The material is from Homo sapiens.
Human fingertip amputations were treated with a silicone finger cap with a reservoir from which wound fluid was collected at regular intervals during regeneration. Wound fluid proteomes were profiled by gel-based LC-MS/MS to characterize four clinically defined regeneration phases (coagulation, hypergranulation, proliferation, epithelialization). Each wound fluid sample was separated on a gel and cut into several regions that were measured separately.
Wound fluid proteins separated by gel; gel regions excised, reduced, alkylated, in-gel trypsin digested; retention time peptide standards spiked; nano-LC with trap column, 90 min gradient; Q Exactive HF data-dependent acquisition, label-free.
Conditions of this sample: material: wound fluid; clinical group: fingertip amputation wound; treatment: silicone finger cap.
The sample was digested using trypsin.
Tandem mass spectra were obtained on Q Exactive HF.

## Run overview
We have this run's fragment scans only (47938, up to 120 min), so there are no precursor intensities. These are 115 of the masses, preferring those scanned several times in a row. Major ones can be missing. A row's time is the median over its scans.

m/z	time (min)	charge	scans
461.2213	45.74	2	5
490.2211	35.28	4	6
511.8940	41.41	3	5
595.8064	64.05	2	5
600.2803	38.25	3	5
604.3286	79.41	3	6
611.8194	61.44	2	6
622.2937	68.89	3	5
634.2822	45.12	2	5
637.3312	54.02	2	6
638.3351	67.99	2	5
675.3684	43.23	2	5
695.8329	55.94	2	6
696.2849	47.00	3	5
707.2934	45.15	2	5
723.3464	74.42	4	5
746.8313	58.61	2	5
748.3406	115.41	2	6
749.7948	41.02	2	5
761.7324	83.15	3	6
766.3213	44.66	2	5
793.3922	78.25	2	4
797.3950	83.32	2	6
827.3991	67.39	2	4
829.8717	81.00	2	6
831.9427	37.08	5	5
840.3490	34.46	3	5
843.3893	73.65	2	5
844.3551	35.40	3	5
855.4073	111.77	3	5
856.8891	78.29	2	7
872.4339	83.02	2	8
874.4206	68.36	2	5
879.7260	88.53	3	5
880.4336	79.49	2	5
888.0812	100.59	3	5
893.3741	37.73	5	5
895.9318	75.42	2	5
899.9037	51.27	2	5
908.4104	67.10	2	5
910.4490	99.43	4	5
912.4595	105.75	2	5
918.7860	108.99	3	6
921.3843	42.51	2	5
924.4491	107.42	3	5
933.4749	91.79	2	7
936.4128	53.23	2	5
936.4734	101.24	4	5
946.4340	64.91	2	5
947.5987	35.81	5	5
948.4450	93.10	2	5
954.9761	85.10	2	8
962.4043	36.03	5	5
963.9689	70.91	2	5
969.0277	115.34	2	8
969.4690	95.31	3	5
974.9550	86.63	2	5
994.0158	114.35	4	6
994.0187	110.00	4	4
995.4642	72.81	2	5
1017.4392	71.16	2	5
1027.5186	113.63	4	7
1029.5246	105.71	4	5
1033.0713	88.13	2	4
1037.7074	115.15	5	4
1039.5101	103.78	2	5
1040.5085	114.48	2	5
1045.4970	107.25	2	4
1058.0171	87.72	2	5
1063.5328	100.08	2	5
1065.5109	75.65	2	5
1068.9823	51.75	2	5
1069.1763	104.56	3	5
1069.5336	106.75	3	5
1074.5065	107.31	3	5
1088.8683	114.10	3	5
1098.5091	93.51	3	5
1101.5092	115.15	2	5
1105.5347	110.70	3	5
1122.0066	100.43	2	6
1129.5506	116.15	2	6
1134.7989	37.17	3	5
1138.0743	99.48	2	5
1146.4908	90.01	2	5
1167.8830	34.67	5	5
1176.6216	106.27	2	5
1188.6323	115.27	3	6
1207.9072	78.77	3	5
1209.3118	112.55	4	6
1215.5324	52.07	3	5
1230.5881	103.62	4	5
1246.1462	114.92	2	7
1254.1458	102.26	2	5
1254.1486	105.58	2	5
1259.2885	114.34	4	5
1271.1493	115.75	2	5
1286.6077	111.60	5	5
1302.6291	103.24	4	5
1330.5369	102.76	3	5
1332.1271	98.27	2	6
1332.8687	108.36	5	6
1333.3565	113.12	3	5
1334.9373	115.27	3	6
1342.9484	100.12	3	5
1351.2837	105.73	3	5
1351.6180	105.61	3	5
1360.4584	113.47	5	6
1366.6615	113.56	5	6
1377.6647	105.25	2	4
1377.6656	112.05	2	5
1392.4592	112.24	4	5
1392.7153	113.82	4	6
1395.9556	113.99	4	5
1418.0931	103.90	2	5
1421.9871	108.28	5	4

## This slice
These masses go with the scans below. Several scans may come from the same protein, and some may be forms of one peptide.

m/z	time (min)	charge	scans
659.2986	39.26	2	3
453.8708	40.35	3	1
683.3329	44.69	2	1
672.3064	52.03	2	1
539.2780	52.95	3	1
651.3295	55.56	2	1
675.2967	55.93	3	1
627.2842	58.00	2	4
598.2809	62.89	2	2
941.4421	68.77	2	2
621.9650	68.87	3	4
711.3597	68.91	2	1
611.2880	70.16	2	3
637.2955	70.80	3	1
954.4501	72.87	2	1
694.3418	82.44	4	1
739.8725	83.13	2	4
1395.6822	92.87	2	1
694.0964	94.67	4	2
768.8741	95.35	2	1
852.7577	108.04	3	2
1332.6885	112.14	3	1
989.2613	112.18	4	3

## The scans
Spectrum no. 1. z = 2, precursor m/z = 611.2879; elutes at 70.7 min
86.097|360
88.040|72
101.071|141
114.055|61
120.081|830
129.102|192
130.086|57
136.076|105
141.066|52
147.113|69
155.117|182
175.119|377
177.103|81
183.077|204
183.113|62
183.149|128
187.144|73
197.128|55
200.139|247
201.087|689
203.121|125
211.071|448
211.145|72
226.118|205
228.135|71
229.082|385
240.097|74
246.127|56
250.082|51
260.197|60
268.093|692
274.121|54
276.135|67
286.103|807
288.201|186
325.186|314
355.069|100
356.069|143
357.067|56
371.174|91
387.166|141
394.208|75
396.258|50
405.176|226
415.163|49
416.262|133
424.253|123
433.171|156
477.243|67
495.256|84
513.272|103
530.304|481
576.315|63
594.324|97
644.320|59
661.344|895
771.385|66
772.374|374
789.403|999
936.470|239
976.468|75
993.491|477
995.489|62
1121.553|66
Assignments:
y1	175.12
y2	288.20
y3	416.26
y4	530.30
y5	661.34
y6	789.40
y7	936.47
y8	993.49
b2	229.08
b3	286.10
b4	433.17
y4-NH3	513.27
y5-NH3	644.32
y6-NH3	772.37
y8-NH3	976.47
b2-H2O	211.07
b3-H2O	268.09
b4-H2O	415.16
a1	114.06
a2	201.09
a4	405.18
int(FQ)	276.14
immonium L/I	86.10
immonium D	88.04
immonium Q	101.07
immonium F	120.08
Interpretation: (+26)-DSGFQMNQLR
Estimated probability: 0.90
Protein: Serotransferrin (TF, P02787)

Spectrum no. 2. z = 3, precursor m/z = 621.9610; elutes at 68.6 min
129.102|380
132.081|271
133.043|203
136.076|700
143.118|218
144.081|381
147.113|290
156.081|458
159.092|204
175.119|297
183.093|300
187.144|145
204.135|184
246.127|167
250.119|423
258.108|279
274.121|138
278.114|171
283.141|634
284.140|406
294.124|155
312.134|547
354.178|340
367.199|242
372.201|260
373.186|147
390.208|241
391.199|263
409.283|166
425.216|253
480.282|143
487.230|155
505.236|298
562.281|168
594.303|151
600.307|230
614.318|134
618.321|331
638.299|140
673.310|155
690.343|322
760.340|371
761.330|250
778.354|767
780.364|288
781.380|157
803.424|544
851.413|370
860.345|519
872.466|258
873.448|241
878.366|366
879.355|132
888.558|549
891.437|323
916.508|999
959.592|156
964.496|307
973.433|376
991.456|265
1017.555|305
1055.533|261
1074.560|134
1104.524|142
Assignments:
y1	175.12
y3	390.21
y4	505.24
y5	618.32
y6	778.35
y7	891.44
b7	860.35
b8	973.43
b8++	487.23
y3-H2O	372.20
y3-NH3	373.19
y5-H2O	600.31
y6-H2O	760.34
y6-NH3	761.33
immonium C(cam)	133.04
immonium Y	136.08
Interpretation: AD(-h2o)RDQYELLC(cam)LDNTR
Estimated probability: 0.30
Next best: ADRD(-h2o)QYELLC(cam)LDNTR, 0.30; ADRDQYE(-h2o)LLC(cam)LDNTR, 0.20
Positional isomers that this scan does not fully resolve.
Protein: Serotransferrin (TF, P02787)

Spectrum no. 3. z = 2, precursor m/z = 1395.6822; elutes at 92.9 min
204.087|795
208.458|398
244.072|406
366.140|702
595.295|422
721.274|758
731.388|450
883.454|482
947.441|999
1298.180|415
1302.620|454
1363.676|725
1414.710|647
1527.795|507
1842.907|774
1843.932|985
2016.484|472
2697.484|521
Assignments:
y6	731.39
y12	1414.71
y13	1527.80
y15	1842.91
b7	721.27
b9	947.44
b9-CH4SO	883.45
Interpretation: SM(ox)GGKEDLIWELLNQAQEHFGKDK at M+1
Estimated probability: 0.60
Protein: Serotransferrin (TF, P02787), if the peptide is right

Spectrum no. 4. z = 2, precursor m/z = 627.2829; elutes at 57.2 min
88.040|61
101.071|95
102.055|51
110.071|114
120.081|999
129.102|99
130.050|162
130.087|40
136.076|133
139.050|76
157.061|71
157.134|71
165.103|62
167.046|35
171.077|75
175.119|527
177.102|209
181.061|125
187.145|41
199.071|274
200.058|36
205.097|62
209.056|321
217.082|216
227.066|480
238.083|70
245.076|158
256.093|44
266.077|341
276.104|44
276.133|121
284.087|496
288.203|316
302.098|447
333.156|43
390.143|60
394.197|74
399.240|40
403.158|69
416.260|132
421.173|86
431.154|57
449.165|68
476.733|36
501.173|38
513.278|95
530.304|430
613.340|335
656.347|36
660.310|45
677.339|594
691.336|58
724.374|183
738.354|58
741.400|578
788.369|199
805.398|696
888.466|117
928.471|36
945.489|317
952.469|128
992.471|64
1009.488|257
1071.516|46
Compared with scan 1, the neutral mass is about 31.99 Da heavier. Recurring here: scan 1's y1, y2, y3 and y4.
Assignments:
y1	175.12
y2	288.20
y3	416.26
y4	530.30
y5	677.34
y6	805.40
y7	952.47
y7++	476.73
y8	1009.49
b2	245.08
b3	302.10
b4	449.17
y4-NH3	513.28
y5-CH4SO	613.34
y5-NH3	660.31
y6-CH4SO	741.40
y6-NH3	788.37
y7-CH4SO	888.47
y8-CH4SO	945.49
b2-H2O	227.07
b3-H2O	284.09
b4-H2O	431.15
a1	130.05
a2	217.08
a4	421.17
int(GF-CO)	177.10
int(GF)	205.10
int(QM(ox))	276.10
int(FQ)	276.13
int(GFQ)	333.16
int(QM(ox)N)	390.14
immonium D	88.04
immonium Q	101.07
immonium F	120.08
Interpretation: (ac)-DSGFQM(ox)NQLR
Estimated probability: 0.85
Protein: Serotransferrin (TF, P02787)

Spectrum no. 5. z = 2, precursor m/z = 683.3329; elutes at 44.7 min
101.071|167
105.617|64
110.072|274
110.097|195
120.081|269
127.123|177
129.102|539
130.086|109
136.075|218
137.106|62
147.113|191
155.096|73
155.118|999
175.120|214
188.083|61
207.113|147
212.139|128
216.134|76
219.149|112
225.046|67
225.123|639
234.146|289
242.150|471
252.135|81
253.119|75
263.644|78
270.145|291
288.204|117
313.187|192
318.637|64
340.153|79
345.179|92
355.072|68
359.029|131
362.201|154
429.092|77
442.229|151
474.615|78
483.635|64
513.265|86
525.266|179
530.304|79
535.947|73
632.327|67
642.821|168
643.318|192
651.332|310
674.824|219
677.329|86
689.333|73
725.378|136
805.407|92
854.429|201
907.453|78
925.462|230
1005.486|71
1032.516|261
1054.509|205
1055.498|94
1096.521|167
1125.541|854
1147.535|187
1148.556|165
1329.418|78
Against scan 1, the neutral mass is about 144.09 Da heavier. Shared peaks include that scan's y1, y2 and y4.
Assignments:
y1	175.12
y2	288.20
y4	530.30
y5	677.33
y6	805.41
y9	1096.52
b1	155.12
b2	270.15
b6	689.33
b2-H2O	252.14
b2-NH3	253.12
b3-NH3	340.15
a1	127.12
a2	242.15
precursor-CH4SO++	651.33
precursor-NH3++	674.82
immonium Q	101.07
immonium F	120.08
Interpretation: (+26)-KDSGFQM(ox)NQLR
Estimated probability: 0.70
Protein: Serotransferrin (TF, P02787), if the peptide is right

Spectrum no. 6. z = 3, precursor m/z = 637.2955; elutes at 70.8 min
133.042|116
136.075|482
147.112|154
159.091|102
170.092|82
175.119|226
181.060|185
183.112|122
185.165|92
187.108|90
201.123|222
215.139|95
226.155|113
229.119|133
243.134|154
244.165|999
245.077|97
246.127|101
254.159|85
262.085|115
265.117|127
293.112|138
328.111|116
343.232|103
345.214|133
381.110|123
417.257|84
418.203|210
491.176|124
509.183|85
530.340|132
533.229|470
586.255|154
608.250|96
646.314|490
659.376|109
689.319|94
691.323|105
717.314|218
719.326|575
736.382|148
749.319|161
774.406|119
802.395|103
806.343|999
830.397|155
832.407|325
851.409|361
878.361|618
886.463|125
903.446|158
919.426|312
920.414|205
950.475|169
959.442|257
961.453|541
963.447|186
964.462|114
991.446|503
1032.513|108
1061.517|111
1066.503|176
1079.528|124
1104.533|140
Assignments:
y1	175.12
y3	418.20
y4	533.23
y5	646.31
y6	806.34
y7	919.43
y8	1032.51
b5	586.26
b6	749.32
b7	878.36
b8	991.45
b9	1104.53
b11++	689.32
a8	963.45
immonium C(cam)	133.04
immonium Y	136.08
Interpretation: ADRDQYELLC(cam)LDNT(fo)R
Estimated probability: 0.90
Protein: Serotransferrin (TF, P02787)

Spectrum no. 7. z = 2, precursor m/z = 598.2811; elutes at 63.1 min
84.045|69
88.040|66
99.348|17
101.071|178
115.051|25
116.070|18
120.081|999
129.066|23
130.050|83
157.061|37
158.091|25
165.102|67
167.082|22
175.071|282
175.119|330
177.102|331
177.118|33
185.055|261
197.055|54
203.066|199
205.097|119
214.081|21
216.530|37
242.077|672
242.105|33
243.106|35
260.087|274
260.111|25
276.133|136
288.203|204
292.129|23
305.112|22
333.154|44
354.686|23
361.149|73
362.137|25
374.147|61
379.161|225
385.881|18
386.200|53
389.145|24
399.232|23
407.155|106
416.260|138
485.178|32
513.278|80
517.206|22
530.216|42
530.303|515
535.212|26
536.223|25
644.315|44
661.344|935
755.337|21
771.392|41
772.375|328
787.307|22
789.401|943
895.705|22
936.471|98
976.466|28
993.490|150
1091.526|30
Compared with scan 1, this peptide measures about 26.01 Da lighter. Recurring here: that scan's y1, y2, y3, y4, y5, y6, y7 and y8. Moved by the same mass: that scan's b2 to 203.07, b3 to 260.09, b4 to 407.16.
Assignments:
y1	175.12
y2	288.20
y3	416.26
y4	530.30
y5	661.34
y6	789.40
y7	936.47
y8	993.49
b2	203.07
b3	260.09
b4	407.16
b5	535.21
y1-NH3	158.09
y3-NH3	399.23
y4-NH3	513.28
y5-NH3	644.32
y6-NH3	772.38
y8-NH3	976.47
b2-H2O	185.06
b3-H2O	242.08
b4-H2O	389.15
b5-H2O	517.21
a1	88.04
a2	175.07
a4	379.16
int(GF-CO)	177.10
int(GF)	205.10
int(NQ)	243.11
int(FQ)	276.13
int(SGF)	292.13
int(GFQ)	333.15
int(QMN)	374.15
immonium Q-NH3	84.05
immonium Q	101.07
immonium F	120.08
Interpretation: DSGFQMNQLR
Estimated probability: 0.99
Protein: Serotransferrin (TF, P02787)

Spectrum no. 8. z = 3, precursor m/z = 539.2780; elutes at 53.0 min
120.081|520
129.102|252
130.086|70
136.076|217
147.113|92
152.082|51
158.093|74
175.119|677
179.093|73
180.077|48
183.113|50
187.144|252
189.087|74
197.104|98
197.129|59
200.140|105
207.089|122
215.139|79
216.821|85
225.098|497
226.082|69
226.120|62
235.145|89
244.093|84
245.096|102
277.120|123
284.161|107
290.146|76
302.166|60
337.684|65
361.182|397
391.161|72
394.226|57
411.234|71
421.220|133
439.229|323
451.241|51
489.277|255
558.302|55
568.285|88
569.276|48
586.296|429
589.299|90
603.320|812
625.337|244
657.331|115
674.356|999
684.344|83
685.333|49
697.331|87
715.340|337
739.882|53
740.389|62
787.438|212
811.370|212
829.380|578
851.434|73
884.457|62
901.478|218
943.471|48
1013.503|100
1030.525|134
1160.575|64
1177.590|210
Assignments:
y1	175.12
y2	290.15
y3	361.18
y4	489.28
y5	603.32
y5++	302.17
y6	674.36
y6++	337.68
y7	787.44
y7++	394.23
y8	901.48
y8++	451.24
y9	1030.53
y10	1177.59
y10++	589.30
y13++	739.88
b2	225.10
b4	439.23
b5	586.30
b6	715.34
b7	829.38
b9	1013.50
y1-NH3	158.09
y6-NH3	657.33
y8-NH3	884.46
y10-NH3	1160.58
b2-H2O	207.09
b4-H2O	421.22
b5-H2O	568.29
b6-H2O	697.33
b7-H2O	811.37
a2	197.10
a4	411.23
a5	558.30
int(TI-CO)	187.14
int(ST)	189.09
int(TI-H2O)	197.13
int(KA)	200.14
int(TI)	215.14
int(EN-H2O)	226.08
int(EN)	244.09
int(FE)	277.12
int(FEN)	391.16
immonium F	120.08
y13++ isotope	740.39
Interpretation: HSTIFENLANKADR
Estimated probability: 0.99
Protein: Serotransferrin (TF, P02787)

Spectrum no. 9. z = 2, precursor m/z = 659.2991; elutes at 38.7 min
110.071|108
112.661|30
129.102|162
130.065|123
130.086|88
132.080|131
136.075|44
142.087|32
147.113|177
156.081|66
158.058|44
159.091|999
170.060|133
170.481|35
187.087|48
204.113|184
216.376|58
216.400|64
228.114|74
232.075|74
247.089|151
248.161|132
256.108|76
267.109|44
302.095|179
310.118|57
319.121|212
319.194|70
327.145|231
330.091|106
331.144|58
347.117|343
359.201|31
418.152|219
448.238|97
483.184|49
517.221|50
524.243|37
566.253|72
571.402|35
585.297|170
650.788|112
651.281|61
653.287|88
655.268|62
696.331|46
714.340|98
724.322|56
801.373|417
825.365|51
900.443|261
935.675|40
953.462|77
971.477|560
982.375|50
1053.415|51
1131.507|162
Assignments:
y1	147.11
y2	248.16
y3	319.19
y4	448.24
y5	585.30
y6	714.34
y7	801.37
y8	900.44
y9	971.48
y10	1131.51
y10++	566.25
b2	347.12
b3	418.15
b4	517.22
y1-H2O	129.10
y1-NH3	130.09
y6-H2O	696.33
y9-H2O	953.46
a2	319.12
precursor-NH3++	650.79
int(C(cam)A)	232.08
int(EH)	267.11
int(C(cam)AV)	331.14
int(SEHE)	483.18
immonium H	110.07
immonium W	159.09
Interpretation: WC(cam)AVSEHEATK
Estimated probability: 0.99
Protein: Serotransferrin (TF, P02787)

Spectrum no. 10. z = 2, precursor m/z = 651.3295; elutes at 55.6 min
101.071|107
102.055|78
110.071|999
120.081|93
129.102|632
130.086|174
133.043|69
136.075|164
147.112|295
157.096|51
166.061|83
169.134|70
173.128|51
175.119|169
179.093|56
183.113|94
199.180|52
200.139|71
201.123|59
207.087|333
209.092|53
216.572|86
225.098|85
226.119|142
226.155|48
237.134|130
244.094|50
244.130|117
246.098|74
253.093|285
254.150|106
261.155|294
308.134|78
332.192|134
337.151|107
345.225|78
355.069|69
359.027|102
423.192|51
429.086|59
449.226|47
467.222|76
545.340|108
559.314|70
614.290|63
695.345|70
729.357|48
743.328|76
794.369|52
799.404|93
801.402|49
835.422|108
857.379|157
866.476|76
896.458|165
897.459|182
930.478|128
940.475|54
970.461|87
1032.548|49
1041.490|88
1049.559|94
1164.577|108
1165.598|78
Assignments:
y1	147.11
y2	261.16
y3	332.19
y5	559.31
y7	835.42
y9	1049.56
y10	1164.58
b2	253.09
b4	467.22
b5	614.29
b6	743.33
b7	857.38
b8	970.46
b9	1041.49
y1-H2O	129.10
y1-NH3	130.09
y2-NH3	244.13
y9-NH3	1032.55
a2	225.10
int(EN)	244.09
immonium E	102.06
immonium H	110.07
immonium F	120.08
Interpretation: HS(fo)TIFENLANK
Estimated probability: 0.65
Next best: (fo)-HSTIFENLANK, 0.10; HST(fo)IFENLANK, 0.10
Positional isomers that this scan does not fully resolve.
Protein: Serotransferrin (TF, P02787)

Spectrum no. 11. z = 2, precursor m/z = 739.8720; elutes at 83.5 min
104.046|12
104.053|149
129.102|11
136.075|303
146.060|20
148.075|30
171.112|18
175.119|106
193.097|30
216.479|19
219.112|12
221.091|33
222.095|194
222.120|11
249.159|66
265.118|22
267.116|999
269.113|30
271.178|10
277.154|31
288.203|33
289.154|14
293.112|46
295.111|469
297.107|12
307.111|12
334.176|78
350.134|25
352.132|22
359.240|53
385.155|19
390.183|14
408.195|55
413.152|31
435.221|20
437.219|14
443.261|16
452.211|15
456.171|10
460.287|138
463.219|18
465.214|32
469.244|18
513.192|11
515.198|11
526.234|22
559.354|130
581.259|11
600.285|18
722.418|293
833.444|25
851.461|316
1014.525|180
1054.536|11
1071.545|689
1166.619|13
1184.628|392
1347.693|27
Assignments:
y1	175.12
y2	288.20
y3	359.24
y4	460.29
y5	559.35
y6	722.42
y7	851.46
y8	1014.53
y9	1071.55
y10	1184.63
y11	1347.69
b2	295.11
b3	408.20
b4	465.21
y2-NH3	271.18
y4-NH3	443.26
y7-H2O	833.44
y10-H2O	1166.62
b3-H2O	390.18
a2	267.12
a4	437.22
int(LG)	171.11
int(GY-CO)	193.10
int(GY)	221.09
int(YL-CO)	249.16
int(YE-CO)	265.12
int(YL)	277.15
int(YE)	293.11
int(YLG)	334.18
int(GYE)	350.13
int(YVTA)	435.22
int(LGYE)	463.22
immonium M	104.05
immonium Y	136.08
Interpretation: MYLGYEYVTAIR
Estimated probability: 0.99
Protein: Serotransferrin (TF, P02787)

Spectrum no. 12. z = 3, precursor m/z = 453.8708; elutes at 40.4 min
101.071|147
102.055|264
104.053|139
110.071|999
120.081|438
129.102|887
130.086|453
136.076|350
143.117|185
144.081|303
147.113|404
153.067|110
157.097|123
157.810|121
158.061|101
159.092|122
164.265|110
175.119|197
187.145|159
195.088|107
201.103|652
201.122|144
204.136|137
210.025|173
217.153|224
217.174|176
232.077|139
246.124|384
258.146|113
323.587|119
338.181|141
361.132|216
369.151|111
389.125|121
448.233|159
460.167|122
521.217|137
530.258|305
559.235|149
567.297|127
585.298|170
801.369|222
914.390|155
Compared with scan 9, this peptide measures about 42.01 Da heavier. Shared peaks include scan 9's y1, y4, y5 and y7. Moved by the same mass: that scan's b2 to 389.13, b3 to 460.17, b4 to 559.24.
Assignments:
y1	147.11
y4	448.23
y5	585.30
y7	801.37
b2	389.13
b3	460.17
b4	559.24
b8++	521.22
y1-H2O	129.10
y1-NH3	130.09
y5-H2O	567.30
a1	201.10
a2	361.13
int(C(cam)A)	232.08
int(AVS)	258.15
immonium E	102.06
immonium H	110.07
immonium W	159.09
Interpretation: (ac)-WC(cam)AVSEHEATK
Estimated probability: 0.90
Protein: Serotransferrin (TF, P02787)

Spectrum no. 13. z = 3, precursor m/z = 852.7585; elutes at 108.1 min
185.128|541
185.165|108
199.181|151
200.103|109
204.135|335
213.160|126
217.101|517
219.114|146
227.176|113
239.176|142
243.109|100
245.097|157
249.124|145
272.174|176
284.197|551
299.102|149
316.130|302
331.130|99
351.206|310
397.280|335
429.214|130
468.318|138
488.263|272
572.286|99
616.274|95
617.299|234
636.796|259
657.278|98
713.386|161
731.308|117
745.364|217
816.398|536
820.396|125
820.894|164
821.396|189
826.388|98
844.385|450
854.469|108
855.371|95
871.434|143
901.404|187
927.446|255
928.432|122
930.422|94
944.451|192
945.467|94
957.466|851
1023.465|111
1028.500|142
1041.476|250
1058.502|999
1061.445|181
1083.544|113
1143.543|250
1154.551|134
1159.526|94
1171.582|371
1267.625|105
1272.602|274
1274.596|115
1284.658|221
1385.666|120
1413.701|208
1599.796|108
Assignments:
y2	204.14
y3	351.21
y4	488.26
y5	617.30
y6	745.36
y7	816.40
y8	944.45
y9	1058.50
y10	1171.58
y11	1284.66
y12	1413.70
y13	1599.80
b2	245.10
b6	616.27
b7	731.31
b8	844.39
b9	957.47
b10	1143.54
b10++	572.29
b11	1272.60
b11++	636.80
b12	1385.67
y8-NH3	927.45
y9-NH3	1041.48
y10-NH3	1154.55
y11-NH3	1267.63
b8-H2O	826.39
a2	217.10
int(LI-CO)	199.18
int(QA)	200.10
int(LI)	227.18
int(NQ)	243.11
int(WE)	316.13
int(IWE)	429.21
Interpretation: (+26)-SMGGKEDLIWELLNQAQEHFGK
Estimated probability: 0.65
Protein: Serotransferrin (TF, P02787), if the peptide is right

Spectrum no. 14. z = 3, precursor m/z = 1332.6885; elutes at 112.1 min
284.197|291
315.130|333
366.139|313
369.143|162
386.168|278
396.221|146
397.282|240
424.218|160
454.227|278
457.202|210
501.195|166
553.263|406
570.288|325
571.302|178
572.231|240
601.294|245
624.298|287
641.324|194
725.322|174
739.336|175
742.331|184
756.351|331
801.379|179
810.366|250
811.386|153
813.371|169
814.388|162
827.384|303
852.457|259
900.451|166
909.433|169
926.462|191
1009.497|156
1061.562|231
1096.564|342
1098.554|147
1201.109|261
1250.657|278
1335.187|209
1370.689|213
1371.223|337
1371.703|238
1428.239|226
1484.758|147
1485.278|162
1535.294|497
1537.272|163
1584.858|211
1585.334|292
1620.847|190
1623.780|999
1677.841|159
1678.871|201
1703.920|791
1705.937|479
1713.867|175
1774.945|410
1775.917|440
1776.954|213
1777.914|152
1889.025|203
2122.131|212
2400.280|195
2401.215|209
Assignments: none
Interpretation: none found

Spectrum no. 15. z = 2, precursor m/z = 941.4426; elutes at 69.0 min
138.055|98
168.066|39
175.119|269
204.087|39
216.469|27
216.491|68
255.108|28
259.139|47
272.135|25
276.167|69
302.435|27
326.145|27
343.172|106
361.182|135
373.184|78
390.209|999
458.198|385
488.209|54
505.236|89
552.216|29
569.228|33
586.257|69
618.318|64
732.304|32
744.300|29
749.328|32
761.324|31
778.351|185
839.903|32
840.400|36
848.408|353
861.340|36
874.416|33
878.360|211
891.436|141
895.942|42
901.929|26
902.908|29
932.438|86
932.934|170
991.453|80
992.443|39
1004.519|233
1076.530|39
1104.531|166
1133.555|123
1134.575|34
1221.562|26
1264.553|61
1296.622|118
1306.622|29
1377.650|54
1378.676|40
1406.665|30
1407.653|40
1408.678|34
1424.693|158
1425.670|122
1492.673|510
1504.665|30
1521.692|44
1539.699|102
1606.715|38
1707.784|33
Against scan 6, this peptide measures about 27.99 Da lighter. Recurring here: scan 6's b5, b6, b7, b8, b9 and y1. Shifted by that mass: that scan's y3 to 390.21, y4 to 505.24, y5 to 618.32, y6 to 778.35, y7 to 891.44.
Assignments:
y1	175.12
y2	276.17
y3	390.21
y4	505.24
y5	618.32
y6	778.35
y7	891.44
y8	1004.52
y9	1133.56
y10	1296.62
y11	1424.69
y12	1539.70
y13++	848.41
b3	343.17
b4	458.20
b5	586.26
b6	749.33
b7	878.36
b8	991.45
b9	1104.53
b10	1264.55
b11	1377.65
b12	1492.67
b13	1606.72
y2-NH3	259.14
y3-NH3	373.18
y4-NH3	488.21
y6-NH3	761.32
y7-NH3	874.42
y11-H2O	1406.67
y11-NH3	1407.65
y12-H2O	1521.69
y13-NH3++	839.90
b3-NH3	326.15
b5-NH3	569.23
b7-NH3	861.34
a9	1076.53
precursor-H2O++	932.44
precursor-NH3++	932.93
int(DR)	272.14
y13-NH3++ isotope	840.40
Interpretation: ADRDQYELLC(cam)LDNTR
Estimated probability: 0.99
Protein: Serotransferrin (TF, P02787)

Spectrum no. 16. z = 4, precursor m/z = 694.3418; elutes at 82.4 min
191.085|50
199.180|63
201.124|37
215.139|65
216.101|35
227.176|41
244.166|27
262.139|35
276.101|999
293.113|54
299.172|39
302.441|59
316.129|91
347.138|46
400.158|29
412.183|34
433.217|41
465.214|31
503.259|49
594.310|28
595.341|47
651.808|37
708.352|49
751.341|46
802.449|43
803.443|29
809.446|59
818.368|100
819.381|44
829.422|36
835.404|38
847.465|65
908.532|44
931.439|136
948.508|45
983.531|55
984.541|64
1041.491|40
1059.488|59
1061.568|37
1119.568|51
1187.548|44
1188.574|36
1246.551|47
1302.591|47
Assignments:
y2	262.14
y11	1302.59
y11++	651.81
y12++	708.35
y14++	829.42
b3	276.10
b8	818.37
b9	931.44
y9-H2O	1041.49
a2	191.09
int(LI-CO)	199.18
int(LI)	227.18
int(WE)	316.13
Interpretation: SMGGKEDLIWELLN(deam)QAQEHFGKDK
Estimated probability: 0.35
Next best: SMGGKEDLIWELLNQ(deam)AQEHFGKDK, 0.30; SMGGKEDLIWELLNQAQ(deam)EHFGKDK, 0.20
Positional isomers that this scan does not fully resolve.
Protein: Serotransferrin (TF, P02787)

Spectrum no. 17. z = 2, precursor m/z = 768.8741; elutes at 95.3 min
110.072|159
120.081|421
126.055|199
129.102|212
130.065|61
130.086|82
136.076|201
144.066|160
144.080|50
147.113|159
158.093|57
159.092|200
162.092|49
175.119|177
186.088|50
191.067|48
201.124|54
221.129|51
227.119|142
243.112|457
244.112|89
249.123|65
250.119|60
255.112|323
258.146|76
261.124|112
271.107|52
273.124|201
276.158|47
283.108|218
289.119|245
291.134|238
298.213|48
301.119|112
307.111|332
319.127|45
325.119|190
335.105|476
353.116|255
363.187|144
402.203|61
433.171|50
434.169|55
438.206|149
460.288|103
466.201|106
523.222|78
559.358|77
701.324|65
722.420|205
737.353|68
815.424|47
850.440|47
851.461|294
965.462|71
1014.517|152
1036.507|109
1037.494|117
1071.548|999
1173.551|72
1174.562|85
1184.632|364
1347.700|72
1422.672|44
Compared with scan 11, the neutral mass is about 58.00 Da heavier. Shared peaks include scan 11's y4, y5, y6, y7, y8, y9, y10 and y11. Shifted by that mass: that scan's b2 to 353.12, b3 to 466.20, b4 to 523.22.
Assignments:
y1	175.12
y4	460.29
y5	559.36
y6	722.42
y7	851.46
y8	1014.52
y9	1071.55
y10	1184.63
y11	1347.70
b2	353.12
b3	466.20
b4	523.22
y1-NH3	158.09
b2-CH4SO	289.12
b2-H2O	335.11
b3-CH4SO	402.20
a2	325.12
a3	438.21
int(VT)	201.12
immonium Y	136.08
Interpretation: (ac)-M(ox)YLGYEYVTAIR
Estimated probability: 0.90
Protein: Serotransferrin (TF, P02787)

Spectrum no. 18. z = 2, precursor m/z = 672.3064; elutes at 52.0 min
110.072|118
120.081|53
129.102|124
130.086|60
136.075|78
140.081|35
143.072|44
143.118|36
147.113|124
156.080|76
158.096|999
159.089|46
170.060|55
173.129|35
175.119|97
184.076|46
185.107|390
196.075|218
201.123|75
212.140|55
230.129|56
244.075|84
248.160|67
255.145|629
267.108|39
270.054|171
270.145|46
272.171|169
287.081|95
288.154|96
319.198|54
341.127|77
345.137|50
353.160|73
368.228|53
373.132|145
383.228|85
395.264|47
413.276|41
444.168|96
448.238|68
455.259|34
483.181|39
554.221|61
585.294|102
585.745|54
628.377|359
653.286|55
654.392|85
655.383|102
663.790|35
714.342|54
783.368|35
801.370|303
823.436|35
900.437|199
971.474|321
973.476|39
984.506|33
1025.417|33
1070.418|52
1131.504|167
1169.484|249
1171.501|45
Against scan 9, this peptide measures about 26.01 Da heavier. Shared peaks include scan 9's y3, y4, y5, y6, y7, y8, y9 and y10. Moved by the same mass: scan 9's b2 to 373.13, b3 to 444.17.
Assignments:
y1	147.11
y2	248.16
y3	319.20
y4	448.24
y5	585.29
y6	714.34
y7	801.37
y8	900.44
y9	971.47
y10	1131.50
b2	373.13
b3	444.17
b8	1025.42
y1-H2O	129.10
y1-NH3	130.09
y7-H2O	783.37
a1	185.11
a2	345.14
precursor-NH3++	663.79
int(SEHE)	483.18
immonium H	110.07
immonium W	159.09
Interpretation: (+26)-WC(cam)AVSEHEATK
Estimated probability: 0.85
Protein: Serotransferrin (TF, P02787)

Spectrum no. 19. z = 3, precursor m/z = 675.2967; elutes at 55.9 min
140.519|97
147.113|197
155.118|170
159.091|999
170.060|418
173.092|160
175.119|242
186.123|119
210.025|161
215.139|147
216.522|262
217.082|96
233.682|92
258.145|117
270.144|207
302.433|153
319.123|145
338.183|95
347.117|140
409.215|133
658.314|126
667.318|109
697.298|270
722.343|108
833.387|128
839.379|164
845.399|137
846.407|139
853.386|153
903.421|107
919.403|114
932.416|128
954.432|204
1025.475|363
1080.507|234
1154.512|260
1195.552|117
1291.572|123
Compared with scan 9, the neutral mass is about 706.28 Da heavier. Recurring here: that scan's b2. Shifted by that mass: that scan's y1 to 853.39 (y6 here), y2 to 954.43 (y7 here), y3 to 1025.48 (y8 here), y4 to 1154.51 (y9 here), y5 to 1291.57 (y10 here).
Assignments:
y1	175.12
y3	409.22
y5	697.30
y6	853.39
y7	954.43
y8	1025.48
y9	1154.51
y10	1291.57
y14++	839.38
y15++	919.40
b2	347.12
a2	319.12
int(AT)	173.09
int(TK(fo))	258.15
immonium W	159.09
Interpretation: WC(cam)AVSEHEATK(fo)C(cam)QSFR
Estimated probability: 0.85
Protein: Serotransferrin (TF, P02787)

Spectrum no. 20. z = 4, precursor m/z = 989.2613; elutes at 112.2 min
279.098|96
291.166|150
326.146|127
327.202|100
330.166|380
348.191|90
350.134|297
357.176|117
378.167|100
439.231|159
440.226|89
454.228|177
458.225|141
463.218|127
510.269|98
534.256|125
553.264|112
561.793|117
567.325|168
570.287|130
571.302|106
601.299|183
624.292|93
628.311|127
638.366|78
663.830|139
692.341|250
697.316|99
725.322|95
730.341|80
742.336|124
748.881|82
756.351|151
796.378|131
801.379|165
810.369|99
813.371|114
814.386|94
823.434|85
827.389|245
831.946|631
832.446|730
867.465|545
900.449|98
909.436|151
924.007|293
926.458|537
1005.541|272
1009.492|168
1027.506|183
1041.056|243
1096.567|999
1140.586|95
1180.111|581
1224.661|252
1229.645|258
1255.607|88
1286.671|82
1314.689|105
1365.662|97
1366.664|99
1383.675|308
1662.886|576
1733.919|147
Assignments:
y3	291.17
y4	454.23
y5	601.30
y6	730.34
y7	801.38
y8	900.45
y10	1096.57
y11	1224.66
y15	1662.89
y15++	831.95
y16	1733.92
y16++	867.47
y17++	924.01
y18++	1005.54
y19++	1041.06
y21++	1180.11
y22++	1229.65
y24++	1314.69
b4	327.20
b6	570.29
b8	756.35
b9	827.39
b10	926.46
b11	1027.51
b12	1140.59
b13	1255.61
b15	1383.68
y15-NH3++	823.43
b6-NH3	553.26
b7-NH3	624.29
b9-NH3	810.37
b10-NH3	909.44
b11-H2O	1009.49
b15-H2O	1365.66
int(YD)	279.10
int(PNN)	326.15
int(TLD)	330.17
int(AYL)	348.19
int(YDA)	350.13
int(ADAV)	357.18
int(VYD)	378.17
int(PNNL)	439.23
int(DAYL)	463.22
int(PNNLK)	567.33
y15++ isotope	832.45
b15-H2O isotope	1366.66
Interpretation: AIAANEADAVTLDAGLVYDAYLAPNNLKPVVAEFYGSK
Estimated probability: 0.99
Protein: Serotransferrin (TF, P02787)

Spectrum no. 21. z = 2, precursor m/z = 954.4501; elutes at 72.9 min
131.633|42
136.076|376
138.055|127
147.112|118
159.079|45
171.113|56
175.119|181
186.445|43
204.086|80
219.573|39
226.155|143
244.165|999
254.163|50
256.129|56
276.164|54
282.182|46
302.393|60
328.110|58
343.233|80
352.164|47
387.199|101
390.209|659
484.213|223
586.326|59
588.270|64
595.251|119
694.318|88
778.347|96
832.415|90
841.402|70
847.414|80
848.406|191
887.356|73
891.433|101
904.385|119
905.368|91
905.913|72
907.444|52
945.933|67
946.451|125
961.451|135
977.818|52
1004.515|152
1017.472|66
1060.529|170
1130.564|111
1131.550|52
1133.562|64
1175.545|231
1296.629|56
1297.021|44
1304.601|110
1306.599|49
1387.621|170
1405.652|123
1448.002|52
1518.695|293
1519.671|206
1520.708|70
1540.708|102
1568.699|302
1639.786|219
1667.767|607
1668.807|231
Compared with scan 15, this peptide measures about 26.02 Da heavier. Shared peaks include that scan's y2, y3, y6, y7, y8, y9, y10 and y13++. Shifted by that mass: that scan's b4 to 484.21, b7 to 904.39, b8 to 1017.47, b9 to 1130.56, b12 to 1518.70.
Assignments:
y1	175.12
y2	276.16
y3	390.21
y6	778.35
y7	891.43
y8	1004.52
y9	1133.56
y10	1296.63
y13++	848.41
y14++	905.91
b4	484.21
b7	904.39
b8	1017.47
b9	1130.56
b12	1518.70
b3-NH3	352.16
b5-NH3	595.25
b7-NH3	887.36
precursor-NH3++	945.93
immonium Y	136.08
Interpretation: (+26)-ADRDQYELLC(cam)LDNTR
Estimated probability: 0.85
Protein: Serotransferrin (TF, P02787)

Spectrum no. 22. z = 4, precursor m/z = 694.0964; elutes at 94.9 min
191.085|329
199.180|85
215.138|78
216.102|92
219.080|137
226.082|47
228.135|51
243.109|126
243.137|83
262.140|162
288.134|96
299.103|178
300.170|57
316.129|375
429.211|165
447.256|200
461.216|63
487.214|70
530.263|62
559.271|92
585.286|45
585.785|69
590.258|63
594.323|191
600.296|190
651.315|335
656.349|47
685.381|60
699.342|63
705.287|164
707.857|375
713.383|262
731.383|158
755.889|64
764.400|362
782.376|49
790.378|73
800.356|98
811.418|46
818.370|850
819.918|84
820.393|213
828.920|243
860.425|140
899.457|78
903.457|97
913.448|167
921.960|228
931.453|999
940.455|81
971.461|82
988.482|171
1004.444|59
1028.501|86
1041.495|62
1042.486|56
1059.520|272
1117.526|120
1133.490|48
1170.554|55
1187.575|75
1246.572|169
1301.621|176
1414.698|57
Assignments:
y2	262.14
y4	447.26
y5	594.32
y6	731.38
y7	860.43
y8	988.48
y9	1059.52
y9++	530.26
y10	1187.58
y11	1301.62
y11++	651.32
y12	1414.70
y12++	707.86
y13++	764.40
y14++	828.92
y15++	921.96
b2	219.08
b5	461.22
b6	590.26
b7	705.29
b8	818.37
b9	931.45
b10	1117.53
b10++	559.27
b11	1246.57
y8-NH3	971.46
y9-NH3	1042.49
y10-NH3	1170.55
y10-H2O++	585.29
y10-NH3++	585.79
y12-NH3++	699.34
y13-NH3++	755.89
y14-H2O++	819.92
b8-H2O	800.36
b9-H2O	913.45
a2	191.09
a8	790.38
a9	903.46
int(LN)	228.14
int(NQ)	243.11
int(WE-CO)	288.13
int(IW)	300.17
int(WE)	316.13
int(IWE)	429.21
Interpretation: SMGGKEDLIWELLNQAQEHFGKDK
Estimated probability: 0.99
Protein: Serotransferrin (TF, P02787)

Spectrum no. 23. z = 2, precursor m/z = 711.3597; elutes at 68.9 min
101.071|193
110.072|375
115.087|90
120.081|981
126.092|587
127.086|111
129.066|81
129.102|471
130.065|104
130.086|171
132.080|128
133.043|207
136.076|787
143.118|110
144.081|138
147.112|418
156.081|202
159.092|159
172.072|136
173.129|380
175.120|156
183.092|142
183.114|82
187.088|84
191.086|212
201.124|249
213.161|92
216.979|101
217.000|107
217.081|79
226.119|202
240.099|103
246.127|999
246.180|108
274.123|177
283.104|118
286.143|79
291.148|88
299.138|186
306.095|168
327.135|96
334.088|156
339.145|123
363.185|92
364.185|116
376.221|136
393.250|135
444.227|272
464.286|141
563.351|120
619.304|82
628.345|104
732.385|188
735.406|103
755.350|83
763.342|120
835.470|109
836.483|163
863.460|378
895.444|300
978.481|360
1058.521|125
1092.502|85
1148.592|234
Assignments:
y1	147.11
y2	246.18
y3	393.25
y4	464.29
y5	563.35
y7	735.41
y9	863.46
y10	978.48
y11	1148.59
b2	274.12
b3	444.23
y1-H2O	129.10
y1-NH3	130.09
y3-NH3	376.22
a1	133.04
a2	246.13
immonium F	120.08
immonium K(ac)-NH3	126.09
immonium K(ac)	143.12
Interpretation: C(cam)LK(ac)DGAGDVAFVK
Estimated probability: 0.90
Protein: Serotransferrin (TF, P02787)

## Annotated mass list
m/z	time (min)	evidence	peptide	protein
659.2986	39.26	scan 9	WC(cam)AVSEHEATK	TF
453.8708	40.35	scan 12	(ac)-WC(cam)AVSEHEATK	TF
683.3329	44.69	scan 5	(+26)-KDSGFQM(ox)NQLR (uncertain)	TF, if the peptide is right
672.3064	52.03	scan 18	(+26)-WC(cam)AVSEHEATK	TF
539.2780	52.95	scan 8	HSTIFENLANKADR	TF
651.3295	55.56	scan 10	HS(fo)TIFENLANK (site uncertain)	TF
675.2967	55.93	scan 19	WC(cam)AVSEHEATK(fo)C(cam)QSFR	TF
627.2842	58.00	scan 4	(ac)-DSGFQM(ox)NQLR	TF
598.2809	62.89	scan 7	DSGFQMNQLR	TF
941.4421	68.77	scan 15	ADRDQYELLC(cam)LDNTR	TF
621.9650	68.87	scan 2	AD(-h2o)RDQYELLC(cam)LDNTR (site uncertain)	TF
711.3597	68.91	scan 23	C(cam)LK(ac)DGAGDVAFVK	TF
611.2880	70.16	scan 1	(+26)-DSGFQMNQLR	TF
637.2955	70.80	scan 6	ADRDQYELLC(cam)LDNT(fo)R	TF
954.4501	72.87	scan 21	(+26)-ADRDQYELLC(cam)LDNTR	TF
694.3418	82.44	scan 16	SMGGKEDLIWELLN(deam)QAQEHFGKDK (site uncertain)	TF
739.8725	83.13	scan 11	MYLGYEYVTAIR	TF
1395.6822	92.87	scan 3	SM(ox)GGKEDLIWELLNQAQEHFGKDK at M+1 (uncertain)	TF, if the peptide is right
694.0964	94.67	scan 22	SMGGKEDLIWELLNQAQEHFGKDK	TF
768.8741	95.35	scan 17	(ac)-M(ox)YLGYEYVTAIR	TF
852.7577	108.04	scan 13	(+26)-SMGGKEDLIWELLNQAQEHFGK (uncertain)	TF, if the peptide is right
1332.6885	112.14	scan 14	no label	-
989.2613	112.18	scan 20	AIAANEADAVTLDAGLVYDAYLAPNNLKPVVAEFYGSK	TF

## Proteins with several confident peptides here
- Scans 1, 2, 4, 6, 7, 8, 9, 10, 11, 12, 15, 16, 17, 18, 19, 20, 21, 22 and 23: 10 peptides of Serotransferrin (TF, P02787). These scans cover residues 27-42, 70-107, 123-132, 213-251, 274-297 and 332-343 of its 698 residues. Scans 3, 5 and 13 may belong here too.